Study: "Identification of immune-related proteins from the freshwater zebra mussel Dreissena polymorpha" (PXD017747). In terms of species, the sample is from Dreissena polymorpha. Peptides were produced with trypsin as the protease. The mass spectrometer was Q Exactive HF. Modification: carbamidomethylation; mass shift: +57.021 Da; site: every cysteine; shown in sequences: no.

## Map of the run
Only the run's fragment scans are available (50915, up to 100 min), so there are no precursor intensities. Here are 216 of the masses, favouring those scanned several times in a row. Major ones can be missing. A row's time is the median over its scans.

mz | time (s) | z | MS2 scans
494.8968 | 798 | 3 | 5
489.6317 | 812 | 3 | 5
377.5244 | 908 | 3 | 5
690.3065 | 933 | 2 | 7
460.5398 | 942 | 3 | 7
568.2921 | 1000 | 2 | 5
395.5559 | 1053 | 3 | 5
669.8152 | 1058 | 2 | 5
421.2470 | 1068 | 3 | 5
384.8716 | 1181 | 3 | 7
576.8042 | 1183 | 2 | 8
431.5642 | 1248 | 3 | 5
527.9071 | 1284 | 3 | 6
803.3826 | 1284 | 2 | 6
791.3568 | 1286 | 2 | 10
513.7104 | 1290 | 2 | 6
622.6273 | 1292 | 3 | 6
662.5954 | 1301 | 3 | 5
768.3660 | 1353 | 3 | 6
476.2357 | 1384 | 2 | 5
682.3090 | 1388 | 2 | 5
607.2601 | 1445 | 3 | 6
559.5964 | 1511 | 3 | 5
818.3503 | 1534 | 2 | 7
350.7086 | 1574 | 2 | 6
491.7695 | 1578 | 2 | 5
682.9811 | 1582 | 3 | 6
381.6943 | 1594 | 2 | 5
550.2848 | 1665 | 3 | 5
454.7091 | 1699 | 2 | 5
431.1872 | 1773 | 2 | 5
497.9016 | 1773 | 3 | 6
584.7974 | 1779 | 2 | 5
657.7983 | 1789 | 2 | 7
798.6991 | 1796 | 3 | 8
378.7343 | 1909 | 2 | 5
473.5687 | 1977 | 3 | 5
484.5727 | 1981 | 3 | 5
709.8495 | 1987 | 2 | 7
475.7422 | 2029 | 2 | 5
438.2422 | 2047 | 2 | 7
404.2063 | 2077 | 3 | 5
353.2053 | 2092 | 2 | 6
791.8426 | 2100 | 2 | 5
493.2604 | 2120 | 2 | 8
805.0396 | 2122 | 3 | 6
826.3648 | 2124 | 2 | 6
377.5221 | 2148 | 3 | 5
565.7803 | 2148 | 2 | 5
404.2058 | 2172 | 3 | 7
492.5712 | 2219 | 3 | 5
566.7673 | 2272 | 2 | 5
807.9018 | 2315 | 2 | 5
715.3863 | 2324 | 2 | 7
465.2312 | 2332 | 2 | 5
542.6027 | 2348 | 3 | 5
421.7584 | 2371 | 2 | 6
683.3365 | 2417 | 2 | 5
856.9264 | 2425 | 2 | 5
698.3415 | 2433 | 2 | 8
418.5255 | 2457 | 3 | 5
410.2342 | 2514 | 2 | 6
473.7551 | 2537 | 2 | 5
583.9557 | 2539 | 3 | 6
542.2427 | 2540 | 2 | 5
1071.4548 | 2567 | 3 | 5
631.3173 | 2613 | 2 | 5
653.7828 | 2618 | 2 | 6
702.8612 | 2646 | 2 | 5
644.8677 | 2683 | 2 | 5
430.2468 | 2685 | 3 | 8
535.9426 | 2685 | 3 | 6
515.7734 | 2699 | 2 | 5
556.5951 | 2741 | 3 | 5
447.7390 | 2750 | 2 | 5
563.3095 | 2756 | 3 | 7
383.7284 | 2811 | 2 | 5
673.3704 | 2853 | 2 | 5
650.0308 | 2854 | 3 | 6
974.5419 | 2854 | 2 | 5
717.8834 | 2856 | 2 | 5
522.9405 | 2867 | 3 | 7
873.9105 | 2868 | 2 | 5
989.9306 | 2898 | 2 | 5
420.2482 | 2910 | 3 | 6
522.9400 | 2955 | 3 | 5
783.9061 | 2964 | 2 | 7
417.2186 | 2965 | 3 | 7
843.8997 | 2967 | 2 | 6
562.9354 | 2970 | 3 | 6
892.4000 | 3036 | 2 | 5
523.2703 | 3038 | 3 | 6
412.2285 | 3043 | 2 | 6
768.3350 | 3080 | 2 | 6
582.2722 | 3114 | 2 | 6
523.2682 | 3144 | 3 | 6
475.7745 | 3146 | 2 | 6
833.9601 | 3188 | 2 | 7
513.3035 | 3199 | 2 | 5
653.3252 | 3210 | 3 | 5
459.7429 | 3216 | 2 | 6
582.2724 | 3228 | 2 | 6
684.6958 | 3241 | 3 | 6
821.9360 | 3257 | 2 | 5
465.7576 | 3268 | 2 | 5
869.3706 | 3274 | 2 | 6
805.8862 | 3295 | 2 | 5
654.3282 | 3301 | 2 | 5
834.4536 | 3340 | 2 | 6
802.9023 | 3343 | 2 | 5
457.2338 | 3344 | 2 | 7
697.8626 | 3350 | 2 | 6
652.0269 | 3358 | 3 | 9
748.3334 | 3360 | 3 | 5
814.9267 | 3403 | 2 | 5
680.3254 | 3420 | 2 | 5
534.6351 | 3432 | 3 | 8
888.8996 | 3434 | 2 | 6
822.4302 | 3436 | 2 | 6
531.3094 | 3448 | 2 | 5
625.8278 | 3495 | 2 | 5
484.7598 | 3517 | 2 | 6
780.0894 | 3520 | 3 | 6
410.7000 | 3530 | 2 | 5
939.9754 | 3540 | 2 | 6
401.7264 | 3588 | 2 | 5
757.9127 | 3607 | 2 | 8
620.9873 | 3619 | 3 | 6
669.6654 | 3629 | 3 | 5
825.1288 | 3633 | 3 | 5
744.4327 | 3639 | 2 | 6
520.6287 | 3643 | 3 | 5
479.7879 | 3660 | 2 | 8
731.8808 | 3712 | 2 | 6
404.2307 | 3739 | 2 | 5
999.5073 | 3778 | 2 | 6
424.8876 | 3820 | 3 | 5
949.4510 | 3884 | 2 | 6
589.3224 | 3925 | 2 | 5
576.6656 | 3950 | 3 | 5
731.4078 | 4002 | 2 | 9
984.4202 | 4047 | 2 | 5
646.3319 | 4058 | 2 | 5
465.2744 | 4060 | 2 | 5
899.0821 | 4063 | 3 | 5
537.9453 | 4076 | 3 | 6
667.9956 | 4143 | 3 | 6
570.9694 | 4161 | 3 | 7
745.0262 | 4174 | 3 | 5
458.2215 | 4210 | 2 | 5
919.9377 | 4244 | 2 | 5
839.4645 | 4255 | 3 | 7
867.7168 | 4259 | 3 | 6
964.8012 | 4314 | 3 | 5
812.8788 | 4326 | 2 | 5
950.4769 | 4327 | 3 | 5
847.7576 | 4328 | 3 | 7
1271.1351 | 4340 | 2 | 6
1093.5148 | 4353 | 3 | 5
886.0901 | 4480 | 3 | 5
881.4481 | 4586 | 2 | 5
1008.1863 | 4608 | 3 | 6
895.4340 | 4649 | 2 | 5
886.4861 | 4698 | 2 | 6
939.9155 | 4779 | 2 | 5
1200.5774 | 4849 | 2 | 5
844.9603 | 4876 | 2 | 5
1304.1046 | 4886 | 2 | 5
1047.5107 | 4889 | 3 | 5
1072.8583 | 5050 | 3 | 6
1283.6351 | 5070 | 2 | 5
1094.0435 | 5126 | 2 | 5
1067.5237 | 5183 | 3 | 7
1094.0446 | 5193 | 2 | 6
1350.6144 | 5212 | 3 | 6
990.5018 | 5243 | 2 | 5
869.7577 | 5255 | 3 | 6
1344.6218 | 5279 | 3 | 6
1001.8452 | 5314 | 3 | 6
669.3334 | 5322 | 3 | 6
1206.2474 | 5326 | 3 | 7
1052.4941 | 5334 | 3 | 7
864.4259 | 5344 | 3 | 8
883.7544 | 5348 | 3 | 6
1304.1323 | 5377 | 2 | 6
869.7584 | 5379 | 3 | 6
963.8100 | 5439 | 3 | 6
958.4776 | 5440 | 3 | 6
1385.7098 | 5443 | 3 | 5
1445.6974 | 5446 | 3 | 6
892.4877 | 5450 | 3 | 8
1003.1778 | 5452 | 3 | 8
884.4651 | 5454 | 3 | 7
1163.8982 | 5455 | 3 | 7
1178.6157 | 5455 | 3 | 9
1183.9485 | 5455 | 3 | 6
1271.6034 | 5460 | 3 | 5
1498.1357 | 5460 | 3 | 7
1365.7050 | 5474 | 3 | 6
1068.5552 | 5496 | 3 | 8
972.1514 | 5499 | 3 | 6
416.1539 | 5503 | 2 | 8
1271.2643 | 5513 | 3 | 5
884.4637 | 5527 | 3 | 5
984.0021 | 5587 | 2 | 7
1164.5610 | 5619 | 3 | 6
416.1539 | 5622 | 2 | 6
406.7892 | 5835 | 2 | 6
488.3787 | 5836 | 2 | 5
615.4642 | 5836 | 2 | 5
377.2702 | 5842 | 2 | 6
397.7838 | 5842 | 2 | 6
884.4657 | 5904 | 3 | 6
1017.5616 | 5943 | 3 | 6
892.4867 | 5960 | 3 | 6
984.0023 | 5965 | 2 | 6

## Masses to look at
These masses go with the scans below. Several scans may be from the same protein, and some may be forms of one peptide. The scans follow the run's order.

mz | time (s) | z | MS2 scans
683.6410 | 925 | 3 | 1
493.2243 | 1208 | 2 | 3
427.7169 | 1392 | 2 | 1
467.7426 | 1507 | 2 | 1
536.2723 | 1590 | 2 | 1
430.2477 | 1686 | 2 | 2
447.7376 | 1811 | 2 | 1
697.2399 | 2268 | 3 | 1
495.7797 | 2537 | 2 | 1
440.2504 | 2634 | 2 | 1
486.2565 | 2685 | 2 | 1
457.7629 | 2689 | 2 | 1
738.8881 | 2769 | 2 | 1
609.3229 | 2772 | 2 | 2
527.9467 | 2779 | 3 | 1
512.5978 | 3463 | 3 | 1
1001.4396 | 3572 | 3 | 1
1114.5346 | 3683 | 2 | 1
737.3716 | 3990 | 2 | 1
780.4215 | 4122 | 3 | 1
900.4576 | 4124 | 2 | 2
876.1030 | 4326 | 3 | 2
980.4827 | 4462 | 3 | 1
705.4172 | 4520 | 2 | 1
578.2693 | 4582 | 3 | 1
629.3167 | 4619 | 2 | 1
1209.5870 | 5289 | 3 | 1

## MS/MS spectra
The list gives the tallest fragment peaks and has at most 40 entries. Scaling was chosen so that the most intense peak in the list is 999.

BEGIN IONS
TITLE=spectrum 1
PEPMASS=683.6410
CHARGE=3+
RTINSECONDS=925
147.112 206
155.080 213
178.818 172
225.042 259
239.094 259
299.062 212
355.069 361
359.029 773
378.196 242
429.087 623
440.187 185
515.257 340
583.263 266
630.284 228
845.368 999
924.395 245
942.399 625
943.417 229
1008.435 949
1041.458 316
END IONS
Peak assignments: 147.112 is y(1) +K, 378.196 is y(4) +SGS, 515.257 is y(5) +H, 630.284 is y(6) +D, 845.368 is y(8) +SQ, 1008.435 is y(9) +Y, 155.080 is b(2) +GP, 583.263 is b(5) +YQH, 942.399 is b(10), 1041.458 is b(11) +V, 924.395 is b(10)-H2O
Ranked matches:
#1 GPYQHGGSGTVYSQDHSGSK - 0.90
Source protein: F5/8 type C domain-containing protein (DPMN_003957, A0A9D4MPW6)

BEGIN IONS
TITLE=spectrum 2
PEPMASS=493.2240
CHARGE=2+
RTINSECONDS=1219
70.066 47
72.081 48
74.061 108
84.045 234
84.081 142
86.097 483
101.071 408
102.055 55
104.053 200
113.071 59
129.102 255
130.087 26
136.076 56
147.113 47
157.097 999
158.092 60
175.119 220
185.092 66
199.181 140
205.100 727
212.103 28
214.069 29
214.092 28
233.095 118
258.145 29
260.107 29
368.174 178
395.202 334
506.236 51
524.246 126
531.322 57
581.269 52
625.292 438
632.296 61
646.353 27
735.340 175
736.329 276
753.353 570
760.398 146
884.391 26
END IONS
Peak assignments: 175.119 is y(1) +R, 395.202 is y(3) +GY, 524.246 is y(4) +E, 625.292 is y(5) +T, 753.353 is y(6) +Q, 884.391 is y(7) +M, 233.095 is b(2) +TM, 158.092 is y(1)-NH3, 506.236 is y(4)-H2O, 735.340 is y(6)-H2O, 736.329 is y(6)-NH3, 368.174 is y(6)-H2O^2, 74.061 is a(1), 205.100 is a(2), 260.107 is internal MQ, 84.045 is imm. E-H2O, 101.071 is imm. Q, 102.055 is imm. E, 104.053 is imm. M, 136.076 is imm. Y
Ranked matches:
#1 TMQTEGYR - 0.99
Source protein: Uncharacterized protein (DPMN_026955, A0A9D4LS11)

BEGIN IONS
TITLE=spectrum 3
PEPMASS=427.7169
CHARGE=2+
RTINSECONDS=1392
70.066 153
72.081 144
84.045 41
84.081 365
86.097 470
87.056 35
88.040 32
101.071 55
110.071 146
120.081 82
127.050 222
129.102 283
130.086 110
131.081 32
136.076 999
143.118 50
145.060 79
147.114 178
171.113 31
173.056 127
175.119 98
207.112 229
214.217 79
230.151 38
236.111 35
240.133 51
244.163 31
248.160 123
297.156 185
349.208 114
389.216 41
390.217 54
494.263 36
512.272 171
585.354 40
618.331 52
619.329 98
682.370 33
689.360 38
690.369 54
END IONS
Peak assignments: 147.114 is y(1) +K, 248.160 is y(2) +T, 349.208 is y(3) +T, 512.272 is y(4) +Y, 682.370 is y(6) +GL, 173.056 is b(2) +GD, 129.102 is y(1)-H2O, 130.086 is y(1)-NH3, 230.151 is y(2)-H2O, 494.263 is y(4)-H2O, 145.060 is a(2), 143.118 is internal GL-CO, 171.113 is internal GL, 84.081 is imm. K-NH3, 86.097 is imm. L/I, 88.040 is imm. D, 136.076 is imm. Y
Ranked matches:
#1 GDGLYTTK - 0.99
Source protein: Uncharacterized protein (DPMN_031694, A0A9D4RJK0)

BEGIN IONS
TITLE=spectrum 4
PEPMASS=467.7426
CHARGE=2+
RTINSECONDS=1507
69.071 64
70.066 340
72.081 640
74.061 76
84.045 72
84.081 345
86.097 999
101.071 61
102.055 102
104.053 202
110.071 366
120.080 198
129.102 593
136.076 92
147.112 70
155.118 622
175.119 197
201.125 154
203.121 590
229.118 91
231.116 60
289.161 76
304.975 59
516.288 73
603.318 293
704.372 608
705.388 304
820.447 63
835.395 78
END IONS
Peak assignments: 175.119 is y(1) +R, 289.161 is y(3) +GG, 516.288 is y(5) +NL, 603.318 is y(6) +S, 704.372 is y(7) +T, 231.116 is b(2) +VM, 203.121 is a(2), 72.081 is imm. V, 74.061 is imm. T, 86.097 is imm. L/I, 104.053 is imm. M
Ranked matches:
#1 VMTSNLGGR - 0.95
Source protein: Uncharacterized protein (DPMN_031694, A0A9D4RJK0)

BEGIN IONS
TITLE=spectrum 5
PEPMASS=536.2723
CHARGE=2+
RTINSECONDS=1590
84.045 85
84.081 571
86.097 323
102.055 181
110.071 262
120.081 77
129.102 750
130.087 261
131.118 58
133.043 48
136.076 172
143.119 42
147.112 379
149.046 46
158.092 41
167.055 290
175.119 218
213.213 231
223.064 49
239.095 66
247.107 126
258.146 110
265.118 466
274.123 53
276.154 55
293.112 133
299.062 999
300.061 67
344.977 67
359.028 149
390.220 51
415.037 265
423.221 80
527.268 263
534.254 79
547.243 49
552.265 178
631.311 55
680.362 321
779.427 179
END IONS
Peak assignments: 147.112 is y(1) +K, 276.154 is y(2) +E, 423.221 is y(3) +F, 552.265 is y(4) +E, 680.362 is y(5) +K, 779.427 is y(6) +V, 390.220 is y(6)^2, 293.112 is b(2) +EY, 129.102 is y(1)-H2O, 130.087 is y(1)-NH3, 258.146 is y(2)-H2O, 534.254 is y(4)-H2O, 631.311 is b(5)-H2O, 102.055 is a(1), 265.118 is a(2), 527.268 is precursor-H2O^2, 84.045 is imm. E-H2O, 84.081 is imm. K-NH3, 120.081 is imm. F, 136.076 is imm. Y
Ranked matches:
#1 EYVKEFEK - 0.99
Source protein: Isocitrate dehydrogenase [NADP] (DPMN_020982, A0A9D4NM55)

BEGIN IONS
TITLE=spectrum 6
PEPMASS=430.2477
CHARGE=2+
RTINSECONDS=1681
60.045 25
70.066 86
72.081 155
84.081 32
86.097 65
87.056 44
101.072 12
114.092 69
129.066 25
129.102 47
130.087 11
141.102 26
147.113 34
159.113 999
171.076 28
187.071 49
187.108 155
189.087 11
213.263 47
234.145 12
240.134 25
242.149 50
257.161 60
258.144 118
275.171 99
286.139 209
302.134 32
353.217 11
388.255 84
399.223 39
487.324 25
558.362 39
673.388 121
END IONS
Peak assignments: 147.113 is y(1) +K, 275.171 is y(2) +Q, 388.255 is y(3) +I, 487.324 is y(4) +V, 558.362 is y(5) +A, 673.388 is y(6) +D, 187.108 is b(2) +SV, 302.134 is b(3) +D, 129.102 is y(1)-H2O, 130.087 is y(1)-NH3, 257.161 is y(2)-H2O, 258.144 is y(2)-NH3, 60.045 is a(1), 159.113 is a(2), 187.071 is internal DA, 242.149 is internal IQ, 286.139 is internal VDA, 399.223 is internal DAVI, 72.081 is imm. V, 84.081 is imm. K-NH3, 86.097 is imm. L/I, 101.072 is imm. Q
Ranked matches:
#1 SVDAVIQK - 0.99
Source protein: C3/C5 convertase (DPMN_146188, A0A9D4F7F5)

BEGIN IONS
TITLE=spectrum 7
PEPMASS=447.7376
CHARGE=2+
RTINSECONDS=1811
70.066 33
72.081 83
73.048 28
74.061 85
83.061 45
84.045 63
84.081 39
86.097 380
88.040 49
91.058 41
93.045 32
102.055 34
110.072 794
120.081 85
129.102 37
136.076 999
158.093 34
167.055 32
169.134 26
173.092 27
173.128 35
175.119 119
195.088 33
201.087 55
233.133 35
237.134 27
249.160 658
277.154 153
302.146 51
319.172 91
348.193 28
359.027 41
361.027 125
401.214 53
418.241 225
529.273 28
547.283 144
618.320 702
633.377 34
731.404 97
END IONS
Peak assignments: 175.119 is y(1) +R, 319.172 is y(3) +GS, 418.241 is y(4) +V, 547.283 is y(5) +E, 618.320 is y(6) +A, 731.404 is y(7) +L, 277.154 is b(2) +YL, 348.193 is b(3) +A, 158.093 is y(1)-NH3, 302.146 is y(3)-NH3, 401.214 is y(4)-NH3, 529.273 is y(5)-H2O, 249.160 is a(2), 173.092 is internal AE-CO, 201.087 is internal AE, 72.081 is imm. V, 84.045 is imm. E-H2O, 86.097 is imm. L/I, 102.055 is imm. E, 136.076 is imm. Y
Ranked matches:
#1 YLAEVGSR - 0.99
Source protein: 14-3-3 domain-containing protein (DPMN_062437, A0A9D4C8W1)

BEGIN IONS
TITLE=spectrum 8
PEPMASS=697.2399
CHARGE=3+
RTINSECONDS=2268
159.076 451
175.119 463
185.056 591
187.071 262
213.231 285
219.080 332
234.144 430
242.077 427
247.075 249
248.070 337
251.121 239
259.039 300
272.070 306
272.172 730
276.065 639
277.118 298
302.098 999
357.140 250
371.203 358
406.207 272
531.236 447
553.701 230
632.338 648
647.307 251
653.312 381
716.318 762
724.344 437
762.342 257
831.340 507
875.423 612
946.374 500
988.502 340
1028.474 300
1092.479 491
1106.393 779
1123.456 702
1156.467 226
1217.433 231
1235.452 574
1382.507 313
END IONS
Peak assignments: 234.144 is y(2) +SK, 371.203 is y(3) +H, 531.236 is y(4) +C, 716.318 is y(6) +GQ, 831.340 is y(7) +D, 946.374 is y(8) +D, 1106.393 is y(9) +C, 553.701 is y(9)^2, 1235.452 is y(10) +E, 1382.507 is y(11) +F, 276.065 is b(2) +DC, 1217.433 is y(10)-H2O, 248.070 is a(2), 302.098 is internal GED
Ranked matches:
#1 DCGEDMFECDDGQCHSK - 0.99
Source protein: C3/C5 convertase (DPMN_146188, A0A9D4F7F5)

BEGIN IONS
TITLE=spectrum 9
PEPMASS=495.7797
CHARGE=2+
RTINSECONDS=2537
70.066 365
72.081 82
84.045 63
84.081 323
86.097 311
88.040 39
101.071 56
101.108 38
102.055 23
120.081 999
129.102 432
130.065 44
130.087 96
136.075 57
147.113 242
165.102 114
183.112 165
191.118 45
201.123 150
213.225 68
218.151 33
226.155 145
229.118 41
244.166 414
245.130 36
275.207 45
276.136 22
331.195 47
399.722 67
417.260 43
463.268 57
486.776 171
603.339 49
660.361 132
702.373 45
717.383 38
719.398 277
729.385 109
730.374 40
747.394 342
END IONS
Peak assignments: 147.113 is y(1) +K, 244.166 is y(2) +P, 331.195 is y(3) +S, 417.260 is b(3) +RLF, 603.339 is b(4) +W, 660.361 is b(5) +G, 747.394 is b(6) +S, 129.102 is y(1)-H2O, 130.087 is y(1)-NH3, 226.155 is y(2)-H2O, 729.385 is b(6)-H2O, 730.374 is b(6)-NH3, 719.398 is a(6), 486.776 is precursor-H2O^2, 70.066 is imm. P, 84.081 is imm. K-NH3, 86.097 is imm. L/I, 101.108 is imm. K, 120.081 is imm. F
Ranked matches:
#1 RLFWGSPK - 0.99
Source protein: Uncharacterized protein (DPMN_026955, A0A9D4LS11)

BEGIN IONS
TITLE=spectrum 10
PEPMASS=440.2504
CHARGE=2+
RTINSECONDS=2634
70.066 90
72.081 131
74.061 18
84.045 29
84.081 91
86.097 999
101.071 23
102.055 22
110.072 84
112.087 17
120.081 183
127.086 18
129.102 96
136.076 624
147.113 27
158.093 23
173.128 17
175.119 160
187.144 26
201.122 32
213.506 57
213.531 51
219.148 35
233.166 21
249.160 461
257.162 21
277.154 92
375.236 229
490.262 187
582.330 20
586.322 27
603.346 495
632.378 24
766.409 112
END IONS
Peak assignments: 175.119 is y(1) +R, 375.236 is y(3) +TV, 490.262 is y(4) +D, 603.346 is y(5) +I, 766.409 is y(6) +Y, 277.154 is b(2) +LY, 158.093 is y(1)-NH3, 257.162 is y(2)-NH3, 586.322 is y(5)-NH3, 249.160 is a(2), 173.128 is internal TV-CO, 201.122 is internal TV, 72.081 is imm. V, 74.061 is imm. T, 86.097 is imm. L/I, 112.087 is imm. R-NH3, 136.076 is imm. Y
Ranked matches:
#1 LYIDTVR - 0.85
Source protein: beta-mannosidase (DPMN_076550, A0A9D3YNA2)

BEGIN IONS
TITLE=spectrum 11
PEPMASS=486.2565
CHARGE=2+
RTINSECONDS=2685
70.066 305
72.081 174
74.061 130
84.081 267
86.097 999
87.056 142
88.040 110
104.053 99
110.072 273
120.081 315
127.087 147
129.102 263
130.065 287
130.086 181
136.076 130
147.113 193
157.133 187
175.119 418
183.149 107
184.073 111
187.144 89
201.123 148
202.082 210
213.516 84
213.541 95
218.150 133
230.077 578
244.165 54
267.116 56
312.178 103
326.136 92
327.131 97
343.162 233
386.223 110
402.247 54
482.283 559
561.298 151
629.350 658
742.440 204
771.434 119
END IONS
Peak assignments: 175.119 is y(1) +R, 312.178 is y(2) +H, 482.283 is y(4) +GL, 629.350 is y(5) +F, 742.440 is y(6) +L, 230.077 is b(2) +ND, 343.162 is b(3) +L, 326.136 is b(3)-NH3, 87.056 is a(1), 202.082 is a(2), 86.097 is imm. L/I, 88.040 is imm. D, 110.072 is imm. H, 120.081 is imm. F
Ranked matches:
#1 NDLFGLHR - 0.99
Source protein: UDP-N-acetylglucosamine diphosphorylase (DPMN_012763, A0A9D4N328)

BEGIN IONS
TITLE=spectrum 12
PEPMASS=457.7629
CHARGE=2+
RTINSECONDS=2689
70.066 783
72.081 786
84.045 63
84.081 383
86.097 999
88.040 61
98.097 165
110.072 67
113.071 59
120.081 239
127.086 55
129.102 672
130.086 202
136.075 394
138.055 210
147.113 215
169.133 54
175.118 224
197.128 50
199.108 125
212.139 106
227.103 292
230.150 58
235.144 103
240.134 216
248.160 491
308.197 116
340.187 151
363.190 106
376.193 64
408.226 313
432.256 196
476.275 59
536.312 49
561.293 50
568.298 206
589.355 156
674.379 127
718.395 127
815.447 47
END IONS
Peak assignments: 147.113 is y(1) +K, 248.160 is y(2) +T, 363.190 is y(3) +D, 476.275 is y(4) +L, 589.355 is y(5) +I, 718.395 is y(6) +E, 815.447 is y(7) +P, 408.226 is y(7)^2, 197.128 is b(2) +VP, 129.102 is y(1)-H2O, 130.086 is y(1)-NH3, 230.150 is y(2)-H2O, 169.133 is a(2), 199.108 is internal PE-CO, 227.103 is internal PE, 340.187 is internal PEI, 568.298 is internal PEILD, 70.066 is imm. P, 72.081 is imm. V, 84.045 is imm. E-H2O, 84.081 is imm. K-NH3, 86.097 is imm. L/I, 88.040 is imm. D
Ranked matches:
#1 VPEILDTK - 0.99
Source protein: Inositol-1-monophosphatase (DPMN_169564, A0A9D4IDH3)

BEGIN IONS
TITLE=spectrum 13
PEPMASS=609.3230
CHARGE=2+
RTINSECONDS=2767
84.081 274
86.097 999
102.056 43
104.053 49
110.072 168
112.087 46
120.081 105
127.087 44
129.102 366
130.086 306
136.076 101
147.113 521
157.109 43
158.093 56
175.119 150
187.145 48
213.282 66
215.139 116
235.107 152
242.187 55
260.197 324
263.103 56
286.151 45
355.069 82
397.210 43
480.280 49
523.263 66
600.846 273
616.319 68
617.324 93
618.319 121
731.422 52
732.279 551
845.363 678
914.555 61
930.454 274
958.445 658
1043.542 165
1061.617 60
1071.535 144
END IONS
Peak assignments: 147.113 is y(1) +K, 260.197 is y(2) +I, 480.280 is y(8)^2, 732.279 is b(6), 845.363 is b(7) +L, 958.445 is b(8) +I, 1071.535 is b(9) +I, 129.102 is y(1)-H2O, 130.086 is y(1)-NH3, 242.187 is y(2)-H2O, 102.056 is a(1), 930.454 is a(8), 1043.542 is a(9), 84.081 is imm. K-NH3, 86.097 is imm. L/I, 112.087 is imm. R-NH3
Ranked matches:
#1 [Acetyl]-SESRDDLIIK - 0.99
Source protein: 14-3-3 domain-containing protein (DPMN_062437, A0A9D4C8W1)

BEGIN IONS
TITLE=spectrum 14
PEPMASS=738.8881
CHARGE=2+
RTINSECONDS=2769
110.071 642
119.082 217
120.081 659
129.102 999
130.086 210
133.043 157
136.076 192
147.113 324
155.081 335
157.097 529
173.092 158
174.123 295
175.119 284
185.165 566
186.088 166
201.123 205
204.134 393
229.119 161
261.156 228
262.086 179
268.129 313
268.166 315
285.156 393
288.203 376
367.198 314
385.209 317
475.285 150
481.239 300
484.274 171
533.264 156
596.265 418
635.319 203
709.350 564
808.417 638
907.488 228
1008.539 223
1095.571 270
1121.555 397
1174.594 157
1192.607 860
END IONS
Peak assignments: 147.113 is y(1) +K, 204.134 is y(2) +G, 367.198 is y(3) +Y, 481.239 is y(4) +N, 596.265 is y(5) +D, 709.350 is y(6) +I, 808.417 is y(7) +V, 907.488 is y(8) +V, 1008.539 is y(9) +T, 1095.571 is y(10) +S, 1192.607 is y(11) +P, 157.097 is b(2) +VG, 285.156 is b(3) +Q, 130.086 is y(1)-NH3, 268.129 is b(3)-NH3, 129.102 is a(2), 186.088 is internal GQ, 201.123 is internal TV, 229.119 is internal ID, 385.209 is internal PSTV, 484.274 is internal PSTVV, 136.076 is imm. Y
Ranked matches:
#1 VGQPSTVVIDNYGK - 0.99
Source protein: F5/8 type C domain-containing protein (DPMN_003957, A0A9D4MPW6)

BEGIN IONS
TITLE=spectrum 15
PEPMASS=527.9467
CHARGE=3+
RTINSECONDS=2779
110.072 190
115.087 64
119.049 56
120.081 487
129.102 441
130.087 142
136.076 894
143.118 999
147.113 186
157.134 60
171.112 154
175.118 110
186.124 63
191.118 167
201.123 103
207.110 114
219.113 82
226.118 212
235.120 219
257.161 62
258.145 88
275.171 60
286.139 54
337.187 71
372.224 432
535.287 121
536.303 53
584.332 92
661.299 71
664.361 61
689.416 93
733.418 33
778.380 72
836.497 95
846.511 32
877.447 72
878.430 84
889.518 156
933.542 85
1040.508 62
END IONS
Peak assignments: 147.113 is y(1) +K, 275.171 is y(2) +Q, 372.224 is y(3) +P, 535.287 is y(4) +Y, 733.418 is y(6) +VV, 846.511 is y(7) +I, 933.542 is y(8) +S, 584.332 is y(10)^2 +PH, 171.112 is b(2) +GL, 286.139 is b(3) +D, 129.102 is y(1)-H2O, 130.087 is y(1)-NH3, 257.161 is y(2)-H2O, 143.118 is a(2), 258.145 is a(3), 201.123 is internal SI, 226.118 is internal PQ, 235.120 is internal PH, 110.072 is imm. H, 136.076 is imm. Y
Ranked matches:
#1 GLDEPHSIVVYPQK - 0.99
Source protein: Uncharacterized protein (DPMN_031694, A0A9D4RJK0)

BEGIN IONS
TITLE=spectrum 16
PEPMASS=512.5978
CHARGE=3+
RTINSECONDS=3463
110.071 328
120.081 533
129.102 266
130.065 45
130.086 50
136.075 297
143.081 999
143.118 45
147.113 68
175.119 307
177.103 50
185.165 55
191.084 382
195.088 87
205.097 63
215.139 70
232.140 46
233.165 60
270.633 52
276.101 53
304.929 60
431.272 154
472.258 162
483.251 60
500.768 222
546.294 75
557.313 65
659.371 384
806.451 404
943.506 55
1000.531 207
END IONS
Peak assignments: 175.119 is y(1) +R, 431.272 is y(3) +QK, 546.294 is y(4) +D, 806.451 is y(6) +FL, 943.506 is y(7) +H, 472.258 is y(7)^2, 1000.531 is y(8) +G, 500.768 is y(8)^2, 557.313 is y(9)^2 +I, 276.101 is b(3) +SMG, 191.084 is a(2), 177.103 is internal GF-CO, 195.088 is internal GH, 205.097 is internal GF, 110.071 is imm. H, 120.081 is imm. F
Ranked matches:
#1 SMGFIGHFLDQKR - 0.99
Source protein: Uncharacterized protein (DPMN_130223, A0A9D4H688)

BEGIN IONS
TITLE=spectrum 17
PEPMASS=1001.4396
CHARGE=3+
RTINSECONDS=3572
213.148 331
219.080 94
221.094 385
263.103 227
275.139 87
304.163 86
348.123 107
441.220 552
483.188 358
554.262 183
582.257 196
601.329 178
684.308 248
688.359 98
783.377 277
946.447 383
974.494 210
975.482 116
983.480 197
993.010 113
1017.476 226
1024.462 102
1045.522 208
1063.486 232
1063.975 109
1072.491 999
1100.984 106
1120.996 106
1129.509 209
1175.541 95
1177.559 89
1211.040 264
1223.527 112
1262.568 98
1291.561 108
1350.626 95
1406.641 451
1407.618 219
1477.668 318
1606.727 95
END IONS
Peak assignments: 304.163 is y(2) +ER, 441.220 is y(3) +H, 684.308 is y(5) +QD, 783.377 is y(6) +V, 946.447 is y(7) +Y, 1017.476 is y(8) +A, 1175.541 is y(10) +GT, 1262.568 is y(11) +S, 1406.641 is y(13) +GS, 1477.668 is y(14) +A, 1606.727 is y(15) +E, 1072.491 is y(21)^2, 1100.984 is y(22)^2 +G, 1129.509 is y(23)^2 +G, 1211.040 is y(24)^2 +Y, 221.094 is b(2) +GY, 483.188 is b(4) +FD, 582.257 is b(5) +V, 1063.486 is y(21)-H2O^2, 1063.975 is y(21)-NH3^2, 1120.996 is y(23)-NH3^2, 554.262 is a(5), 263.103 is internal FD
Ranked matches:
#1 GYFDVYGGPPGTNAEAGSSGTAYVQDHER - 0.90
Source protein: F5/8 type C domain-containing protein (DPMN_003957, A0A9D4MPW6)

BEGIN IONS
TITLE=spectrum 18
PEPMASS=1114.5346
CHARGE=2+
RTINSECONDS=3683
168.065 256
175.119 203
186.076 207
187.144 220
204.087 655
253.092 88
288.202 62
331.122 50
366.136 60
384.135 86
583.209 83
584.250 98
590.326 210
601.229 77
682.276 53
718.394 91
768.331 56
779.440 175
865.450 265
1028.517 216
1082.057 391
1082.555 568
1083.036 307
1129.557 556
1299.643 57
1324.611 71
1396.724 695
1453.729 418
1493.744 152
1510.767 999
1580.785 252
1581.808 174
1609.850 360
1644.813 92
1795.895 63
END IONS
Peak assignments: 175.119 is y(1) +R, 288.202 is y(2) +I, 590.326 is y(5) +SNT, 718.394 is y(6) +Q, 865.450 is y(7) +F, 1028.517 is y(8) +Y, 1129.557 is y(9) +T, 1396.724 is y(12) +PGI, 1453.729 is y(13) +G, 1510.767 is y(14) +G, 1609.850 is y(15) +V, 1795.895 is y(17) +GE, 1493.744 is y(14)-NH3, 601.229 is b(8)-H2O, 331.122 is internal GSGE
Ranked matches:
#1 GGSSGSGEVGGPGITYFQSNTIR - 0.99
Source protein: F5/8 type C domain-containing protein (DPMN_003957, A0A9D4MPW6)

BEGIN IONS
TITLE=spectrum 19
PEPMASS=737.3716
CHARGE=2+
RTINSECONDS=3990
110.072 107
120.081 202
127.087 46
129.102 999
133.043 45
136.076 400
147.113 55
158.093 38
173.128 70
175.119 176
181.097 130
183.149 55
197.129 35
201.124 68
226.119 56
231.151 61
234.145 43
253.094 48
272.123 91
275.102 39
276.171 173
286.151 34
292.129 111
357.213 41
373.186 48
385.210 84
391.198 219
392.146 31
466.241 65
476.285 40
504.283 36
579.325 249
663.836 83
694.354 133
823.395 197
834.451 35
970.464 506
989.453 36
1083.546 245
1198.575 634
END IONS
Peak assignments: 175.119 is y(1) +R, 466.241 is y(3) +YQ, 579.325 is y(4) +I, 694.354 is y(5) +D, 823.395 is y(6) +E, 970.464 is y(7) +F, 1083.546 is y(8) +I, 1198.575 is y(9) +D, 663.836 is y(10)^2 +K, 276.171 is b(2) +FK, 391.198 is b(3) +D, 504.283 is b(4) +I, 158.093 is y(1)-NH3, 286.151 is y(2)-NH3, 373.186 is b(3)-H2O, 476.285 is a(4), 292.129 is internal YQ, 357.213 is internal KDI, 392.146 is internal FED, 120.081 is imm. F, 136.076 is imm. Y
Ranked matches:
#1 FKDIFEDIYQR - 0.99
Source protein: Isocitrate dehydrogenase [NADP] (DPMN_020982, A0A9D4NM55)

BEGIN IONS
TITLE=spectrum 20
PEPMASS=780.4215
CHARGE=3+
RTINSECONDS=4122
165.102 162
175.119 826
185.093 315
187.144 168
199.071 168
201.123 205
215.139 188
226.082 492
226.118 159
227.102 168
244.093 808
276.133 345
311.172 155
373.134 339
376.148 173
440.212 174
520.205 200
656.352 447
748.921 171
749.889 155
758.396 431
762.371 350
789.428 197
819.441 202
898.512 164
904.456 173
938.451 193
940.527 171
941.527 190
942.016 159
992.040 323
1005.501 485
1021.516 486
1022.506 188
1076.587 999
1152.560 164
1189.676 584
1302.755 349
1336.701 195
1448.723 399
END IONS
Peak assignments: 175.119 is y(1) +R, 1076.587 is y(9), 1189.676 is y(10) +I, 1302.755 is y(11) +L, 748.921 is y(13)^2 +GH, 941.527 is y(17)^2, 992.040 is y(18)^2 +T, 244.093 is b(2) +EN, 226.082 is b(2)-H2O, 440.212 is b(4)-H2O, 187.144 is internal LT-CO, 215.139 is internal LT
Ranked matches:
#1 ENLTSNIAGHLIGAQEFIQKR - 0.90
Source protein: Catalase (DPMN_042143, A0A9D4HWP6)

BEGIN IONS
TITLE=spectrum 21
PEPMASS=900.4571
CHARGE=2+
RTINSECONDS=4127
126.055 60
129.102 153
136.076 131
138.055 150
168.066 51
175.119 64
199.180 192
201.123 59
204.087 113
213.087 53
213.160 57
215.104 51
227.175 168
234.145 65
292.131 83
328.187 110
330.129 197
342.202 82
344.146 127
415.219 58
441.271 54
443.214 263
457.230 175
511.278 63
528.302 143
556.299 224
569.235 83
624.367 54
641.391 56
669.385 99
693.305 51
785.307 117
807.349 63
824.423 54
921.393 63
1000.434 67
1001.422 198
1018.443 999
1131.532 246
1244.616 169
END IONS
Peak assignments: 234.145 is y(2) +SK, 693.305 is y(6), 807.349 is y(7) +N, 921.393 is y(8) +N, 1018.443 is y(9) +P, 1131.532 is y(10) +L, 1244.616 is y(11) +L, 227.175 is b(2) +LL, 342.202 is b(3) +D, 457.230 is b(4) +D, 556.299 is b(5) +V, 669.385 is b(6) +L, 129.102 is y(1)-H2O, 1000.434 is y(9)-H2O, 1001.422 is y(9)-NH3, 199.180 is a(2), 528.302 is a(5), 641.391 is a(6), 213.160 is internal VL, 215.104 is internal DV, 328.187 is internal DVL, 330.129 is internal DDV, 344.146 is internal LDD, 441.271 is internal DVLL, 443.214 is internal LDDV, 569.235 is internal PNNNE
Ranked matches:
#1 LLDDVLLPNNNETDSK - 0.99
Source protein: 14-3-3 domain-containing protein (DPMN_062437, A0A9D4C8W1)

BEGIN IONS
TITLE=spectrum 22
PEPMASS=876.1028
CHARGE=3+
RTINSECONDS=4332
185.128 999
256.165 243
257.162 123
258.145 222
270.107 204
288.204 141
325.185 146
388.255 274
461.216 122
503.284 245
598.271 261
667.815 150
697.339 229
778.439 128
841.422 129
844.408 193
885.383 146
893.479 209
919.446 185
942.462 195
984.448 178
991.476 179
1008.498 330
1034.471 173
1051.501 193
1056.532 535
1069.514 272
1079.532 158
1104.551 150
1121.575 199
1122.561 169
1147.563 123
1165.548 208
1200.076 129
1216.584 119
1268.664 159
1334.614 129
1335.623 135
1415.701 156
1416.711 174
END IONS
Peak assignments: 388.255 is y(3) +LQK, 503.284 is y(4) +D, 778.439 is y(6) +FK, 893.479 is y(7) +D, 1008.498 is y(8) +D, 1121.575 is y(9) +L, 1268.664 is y(10) +F, 1415.701 is y(11) +F, 185.128 is b(2) +AI, 256.165 is b(3) +A, 257.162 is y(2)-H2O, 258.145 is y(2)-NH3, 991.476 is y(8)-NH3, 1104.551 is y(9)-NH3, 325.185 is b(4)-H2O, 1416.711 is y(11) 13C
Ranked matches:
#1 AIASEPHHEHVFFLDDFKDLQK as its M+3 isotope - 0.90
Source protein: C3/C5 convertase (DPMN_146188, A0A9D4F7F5)

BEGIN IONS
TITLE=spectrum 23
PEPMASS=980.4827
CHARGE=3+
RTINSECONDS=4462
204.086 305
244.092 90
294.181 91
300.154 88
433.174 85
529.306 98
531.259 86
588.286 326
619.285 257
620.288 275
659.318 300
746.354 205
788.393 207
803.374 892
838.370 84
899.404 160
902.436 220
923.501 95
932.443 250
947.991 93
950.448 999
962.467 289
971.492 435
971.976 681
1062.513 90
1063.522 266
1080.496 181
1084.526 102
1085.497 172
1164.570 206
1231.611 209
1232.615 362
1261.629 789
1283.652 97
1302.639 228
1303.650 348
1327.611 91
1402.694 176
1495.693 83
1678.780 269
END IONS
Peak assignments: 531.259 is y(7), 588.286 is y(8) +G, 659.318 is y(9) +A, 746.354 is y(10) +S, 803.374 is y(11) +G, 950.448 is y(12) +F, 1063.522 is y(13) +L, 1164.570 is y(14) +T, 1261.629 is y(15) +P, 244.092 is b(3) +GEG, 1678.780 is b(16), 932.443 is y(12)-H2O, 1084.526 is b(11)-NH3, 300.154 is internal GEL
Ranked matches:
#1 GEGELLGGKPYGDLYEPTLFGSAGGGAGGGR - 0.90
Source protein: F5/8 type C domain-containing protein (DPMN_003957, A0A9D4MPW6)

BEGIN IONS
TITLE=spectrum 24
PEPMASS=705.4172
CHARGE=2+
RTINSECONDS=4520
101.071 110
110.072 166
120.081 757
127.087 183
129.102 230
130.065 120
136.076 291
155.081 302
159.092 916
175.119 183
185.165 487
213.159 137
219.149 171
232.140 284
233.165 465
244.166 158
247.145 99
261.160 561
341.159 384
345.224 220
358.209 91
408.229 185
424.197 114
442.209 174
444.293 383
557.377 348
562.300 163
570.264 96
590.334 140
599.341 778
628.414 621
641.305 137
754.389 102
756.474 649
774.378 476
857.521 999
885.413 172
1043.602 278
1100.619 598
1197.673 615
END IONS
Peak assignments: 175.119 is y(1) +R, 232.140 is y(2) +G, 345.224 is y(3) +I, 444.293 is y(4) +V, 557.377 is y(5) +I, 628.414 is y(6) +A, 756.474 is y(7) +Q, 857.521 is y(8) +T, 1043.602 is y(9) +W, 1100.619 is y(10) +G, 1197.673 is y(11) +P, 599.341 is y(11)^2, 213.159 is b(2) +LV, 590.334 is y(11)-H2O^2, 185.165 is a(2), 127.087 is internal PG-CO, 155.081 is internal PG, 341.159 is internal PGW, 442.209 is internal PGWT, 570.264 is internal PGWTQ, 641.305 is internal PGWTQA, 101.071 is imm. Q, 159.092 is imm. W
Ranked matches:
#1 LVPGWTQAIVIGR - 0.99
Source protein: Isocitrate dehydrogenase [NADP] (DPMN_020982, A0A9D4NM55)
Further peaks fit a co-eluting peptide: FLFVQPDGFNPK, 2+, precursor 704.87. Ions: 244.166 is y(2), 261.160 is b(2), 358.209 is y(3), 408.229 is b(3), 562.300 is y(5), 774.378 is y(7)

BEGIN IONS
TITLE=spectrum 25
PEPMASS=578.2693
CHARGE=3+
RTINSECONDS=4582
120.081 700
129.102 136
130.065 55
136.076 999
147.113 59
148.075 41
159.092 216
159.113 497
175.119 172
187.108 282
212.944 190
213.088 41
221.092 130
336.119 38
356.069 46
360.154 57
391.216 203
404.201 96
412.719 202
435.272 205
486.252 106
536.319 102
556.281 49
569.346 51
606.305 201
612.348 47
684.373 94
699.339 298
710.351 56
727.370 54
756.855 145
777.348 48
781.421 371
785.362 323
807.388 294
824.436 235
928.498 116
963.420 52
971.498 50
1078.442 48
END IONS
Peak assignments: 175.119 is y(1) +R, 435.272 is y(3) +IF, 807.388 is y(6) +PCD, 404.201 is y(6)^2, 606.305 is y(9)^2 +TFR, 699.339 is y(10)^2 +W, 756.855 is y(11)^2 +D, 785.362 is y(12)^2 +G, 221.092 is b(2) +YG, 336.119 is b(3) +D, 120.081 is imm. F, 136.076 is imm. Y, 159.092 is imm. W
Ranked matches:
#1 YGDWTFRPCDIFR - 0.99
Source protein: F5/8 type C domain-containing protein (DPMN_003957, A0A9D4MPW6)

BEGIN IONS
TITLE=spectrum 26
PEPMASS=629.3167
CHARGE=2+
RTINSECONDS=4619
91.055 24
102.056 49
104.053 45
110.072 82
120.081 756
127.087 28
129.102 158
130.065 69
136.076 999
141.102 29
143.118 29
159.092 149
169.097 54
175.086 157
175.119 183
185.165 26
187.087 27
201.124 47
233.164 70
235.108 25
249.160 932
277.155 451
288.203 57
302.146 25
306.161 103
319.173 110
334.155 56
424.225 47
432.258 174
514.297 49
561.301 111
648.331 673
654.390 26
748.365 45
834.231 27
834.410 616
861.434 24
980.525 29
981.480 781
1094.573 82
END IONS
Peak assignments: 175.119 is y(1) +R, 319.173 is y(3) +GS, 432.258 is y(4) +L, 561.301 is y(5) +E, 648.331 is y(6) +S, 834.410 is y(7) +W, 981.480 is y(8) +F, 1094.573 is y(9) +L, 277.155 is b(2) +YL, 424.225 is b(3) +F, 302.146 is y(3)-NH3, 249.160 is a(2), 306.161 is internal FW-CO, 334.155 is internal FW, 102.056 is imm. E, 120.081 is imm. F, 136.076 is imm. Y, 159.092 is imm. W
Ranked matches:
#1 YLFWSELGSR - 0.99
Source protein: Uncharacterized protein (DPMN_031694, A0A9D4RJK0)

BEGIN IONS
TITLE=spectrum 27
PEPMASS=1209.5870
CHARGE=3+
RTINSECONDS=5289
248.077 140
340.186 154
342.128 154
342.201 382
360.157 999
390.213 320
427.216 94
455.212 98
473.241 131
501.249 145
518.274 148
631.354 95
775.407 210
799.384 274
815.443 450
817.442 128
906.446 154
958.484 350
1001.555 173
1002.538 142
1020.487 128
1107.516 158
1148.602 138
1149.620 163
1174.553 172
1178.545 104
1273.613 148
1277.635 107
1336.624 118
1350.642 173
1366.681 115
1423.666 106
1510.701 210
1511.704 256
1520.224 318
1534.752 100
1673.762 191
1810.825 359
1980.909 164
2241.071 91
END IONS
Peak assignments: 390.213 is y(3) +WGK, 518.274 is y(4) +Q, 631.354 is y(5) +L, 775.407 is y(7) +GS, 906.446 is y(8) +M, 1020.487 is y(9) +N, 1107.516 is y(10) +S, 1336.624 is y(12) +TQ, 1423.666 is y(13) +S, 1510.701 is y(14) +S, 1673.762 is y(15) +Y, 1810.825 is y(16) +H, 1980.909 is y(18) +GI, 2241.071 is y(20) +IF, 1178.545 is y(21)^2 +D, 1350.642 is y(25)^2, 1520.224 is y(28)^2 +PEL, 360.157 is b(3) +DML, 473.241 is b(4) +L, 501.249 is y(4)-NH3, 1511.704 is y(28)-NH3^2, 340.186 is internal PEL, 342.128 is internal DPE, 342.201 is internal LLD, 427.216 is internal PELS, 455.212 is internal LDPE
Ranked matches:
#1 DMLLDPELSSAVDIFGIHYSSTQSNMGSLQWGK - 0.90
Source protein: galactosylceramidase (DPMN_165280, A0A9D4IUG5)

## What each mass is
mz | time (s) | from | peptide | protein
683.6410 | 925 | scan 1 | GPYQHGGSGTVYSQDHSGSK | F5/8 type C domain-containing protein (A0A9D4MPW6)
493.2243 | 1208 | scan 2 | TMQTEGYR | Uncharacterized protein (A0A9D4LS11)
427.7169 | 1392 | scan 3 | GDGLYTTK | Uncharacterized protein (A0A9D4RJK0)
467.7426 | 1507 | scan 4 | VMTSNLGGR | Uncharacterized protein (A0A9D4RJK0)
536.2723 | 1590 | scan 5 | EYVKEFEK | Isocitrate dehydrogenase [NADP] (A0A9D4NM55)
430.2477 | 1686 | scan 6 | SVDAVIQK | C3/C5 convertase (A0A9D4F7F5)
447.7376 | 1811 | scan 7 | YLAEVGSR | 14-3-3 domain-containing protein (A0A9D4C8W1)
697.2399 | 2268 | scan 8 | DCGEDMFECDDGQCHSK | C3/C5 convertase (A0A9D4F7F5)
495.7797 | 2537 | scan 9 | RLFWGSPK | Uncharacterized protein (A0A9D4LS11)
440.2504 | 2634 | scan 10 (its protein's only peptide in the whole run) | LYIDTVR | beta-mannosidase (A0A9D3YNA2) (rests on one peptide)
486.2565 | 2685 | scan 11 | NDLFGLHR | UDP-N-acetylglucosamine diphosphorylase (A0A9D4N328)
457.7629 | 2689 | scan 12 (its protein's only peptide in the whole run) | VPEILDTK | Inositol-1-monophosphatase (A0A9D4IDH3) (rests on one peptide)
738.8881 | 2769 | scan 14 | VGQPSTVVIDNYGK | F5/8 type C domain-containing protein (A0A9D4MPW6)
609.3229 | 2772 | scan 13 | [Acetyl]-SESRDDLIIK | 14-3-3 domain-containing protein (A0A9D4C8W1)
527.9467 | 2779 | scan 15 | GLDEPHSIVVYPQK | Uncharacterized protein (A0A9D4RJK0)
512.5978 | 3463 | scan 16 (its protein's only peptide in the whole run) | SMGFIGHFLDQKR | Uncharacterized protein (A0A9D4H688) (rests on one peptide)
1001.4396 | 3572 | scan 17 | GYFDVYGGPPGTNAEAGSSGTAYVQDHER | F5/8 type C domain-containing protein (A0A9D4MPW6)
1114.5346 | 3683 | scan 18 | GGSSGSGEVGGPGITYFQSNTIR | F5/8 type C domain-containing protein (A0A9D4MPW6)
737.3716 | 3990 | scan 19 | FKDIFEDIYQR | Isocitrate dehydrogenase [NADP] (A0A9D4NM55)
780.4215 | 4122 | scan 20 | ENLTSNIAGHLIGAQEFIQKR | Catalase (A0A9D4HWP6)
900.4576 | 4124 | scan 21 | LLDDVLLPNNNETDSK | 14-3-3 domain-containing protein (A0A9D4C8W1)
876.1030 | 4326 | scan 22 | AIASEPHHEHVFFLDDFKDLQK as its M+3 isotope | C3/C5 convertase (A0A9D4F7F5)
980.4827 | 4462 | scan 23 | GEGELLGGKPYGDLYEPTLFGSAGGGAGGGR | F5/8 type C domain-containing protein (A0A9D4MPW6)
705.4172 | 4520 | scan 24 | LVPGWTQAIVIGR | Isocitrate dehydrogenase [NADP] (A0A9D4NM55)
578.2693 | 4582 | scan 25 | YGDWTFRPCDIFR | F5/8 type C domain-containing protein (A0A9D4MPW6)
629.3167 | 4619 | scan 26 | YLFWSELGSR | Uncharacterized protein (A0A9D4RJK0)
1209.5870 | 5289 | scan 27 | DMLLDPELSSAVDIFGIHYSSTQSNMGSLQWGK | galactosylceramidase (A0A9D4IUG5)

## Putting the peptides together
- Scans 1, 14, 17, 18, 23 and 25: 6 peptides of F5/8 type C domain-containing protein (DPMN_003957, A0A9D4MPW6). These scans cover residues 311-324, 709-721, 1164-1186, 2280-2310, 3704-3732 and 4732-4751 of its 4935 residues.
- Scans 2 and 9: 2 peptides of Uncharacterized protein (DPMN_026955, A0A9D4LS11). These scans cover residues 8-15 and 20-27 of its 84 residues.
- Scans 3, 4, 15 and 26: 4 peptides of Uncharacterized protein (DPMN_031694, A0A9D4RJK0). These scans cover residues 164-177, 192-200, 367-374 and 497-506 of its 543 residues.
- Scans 5, 19 and 24: 3 peptides of Isocitrate dehydrogenase [NADP] (DPMN_020982, A0A9D4NM55). These scans cover residues 158-170 and 260-278 of its 448 residues.
- Scans 6, 8 and 22: 3 peptides of C3/C5 convertase (DPMN_146188, A0A9D4F7F5). These scans cover residues 187-203, 390-397 and 488-509 of its 848 residues.
- Scans 7, 13 and 21: 3 peptides of 14-3-3 domain-containing protein (DPMN_062437, A0A9D4C8W1). These scans cover residues 2-11, 101-116 and 129-136 of its 237 residues.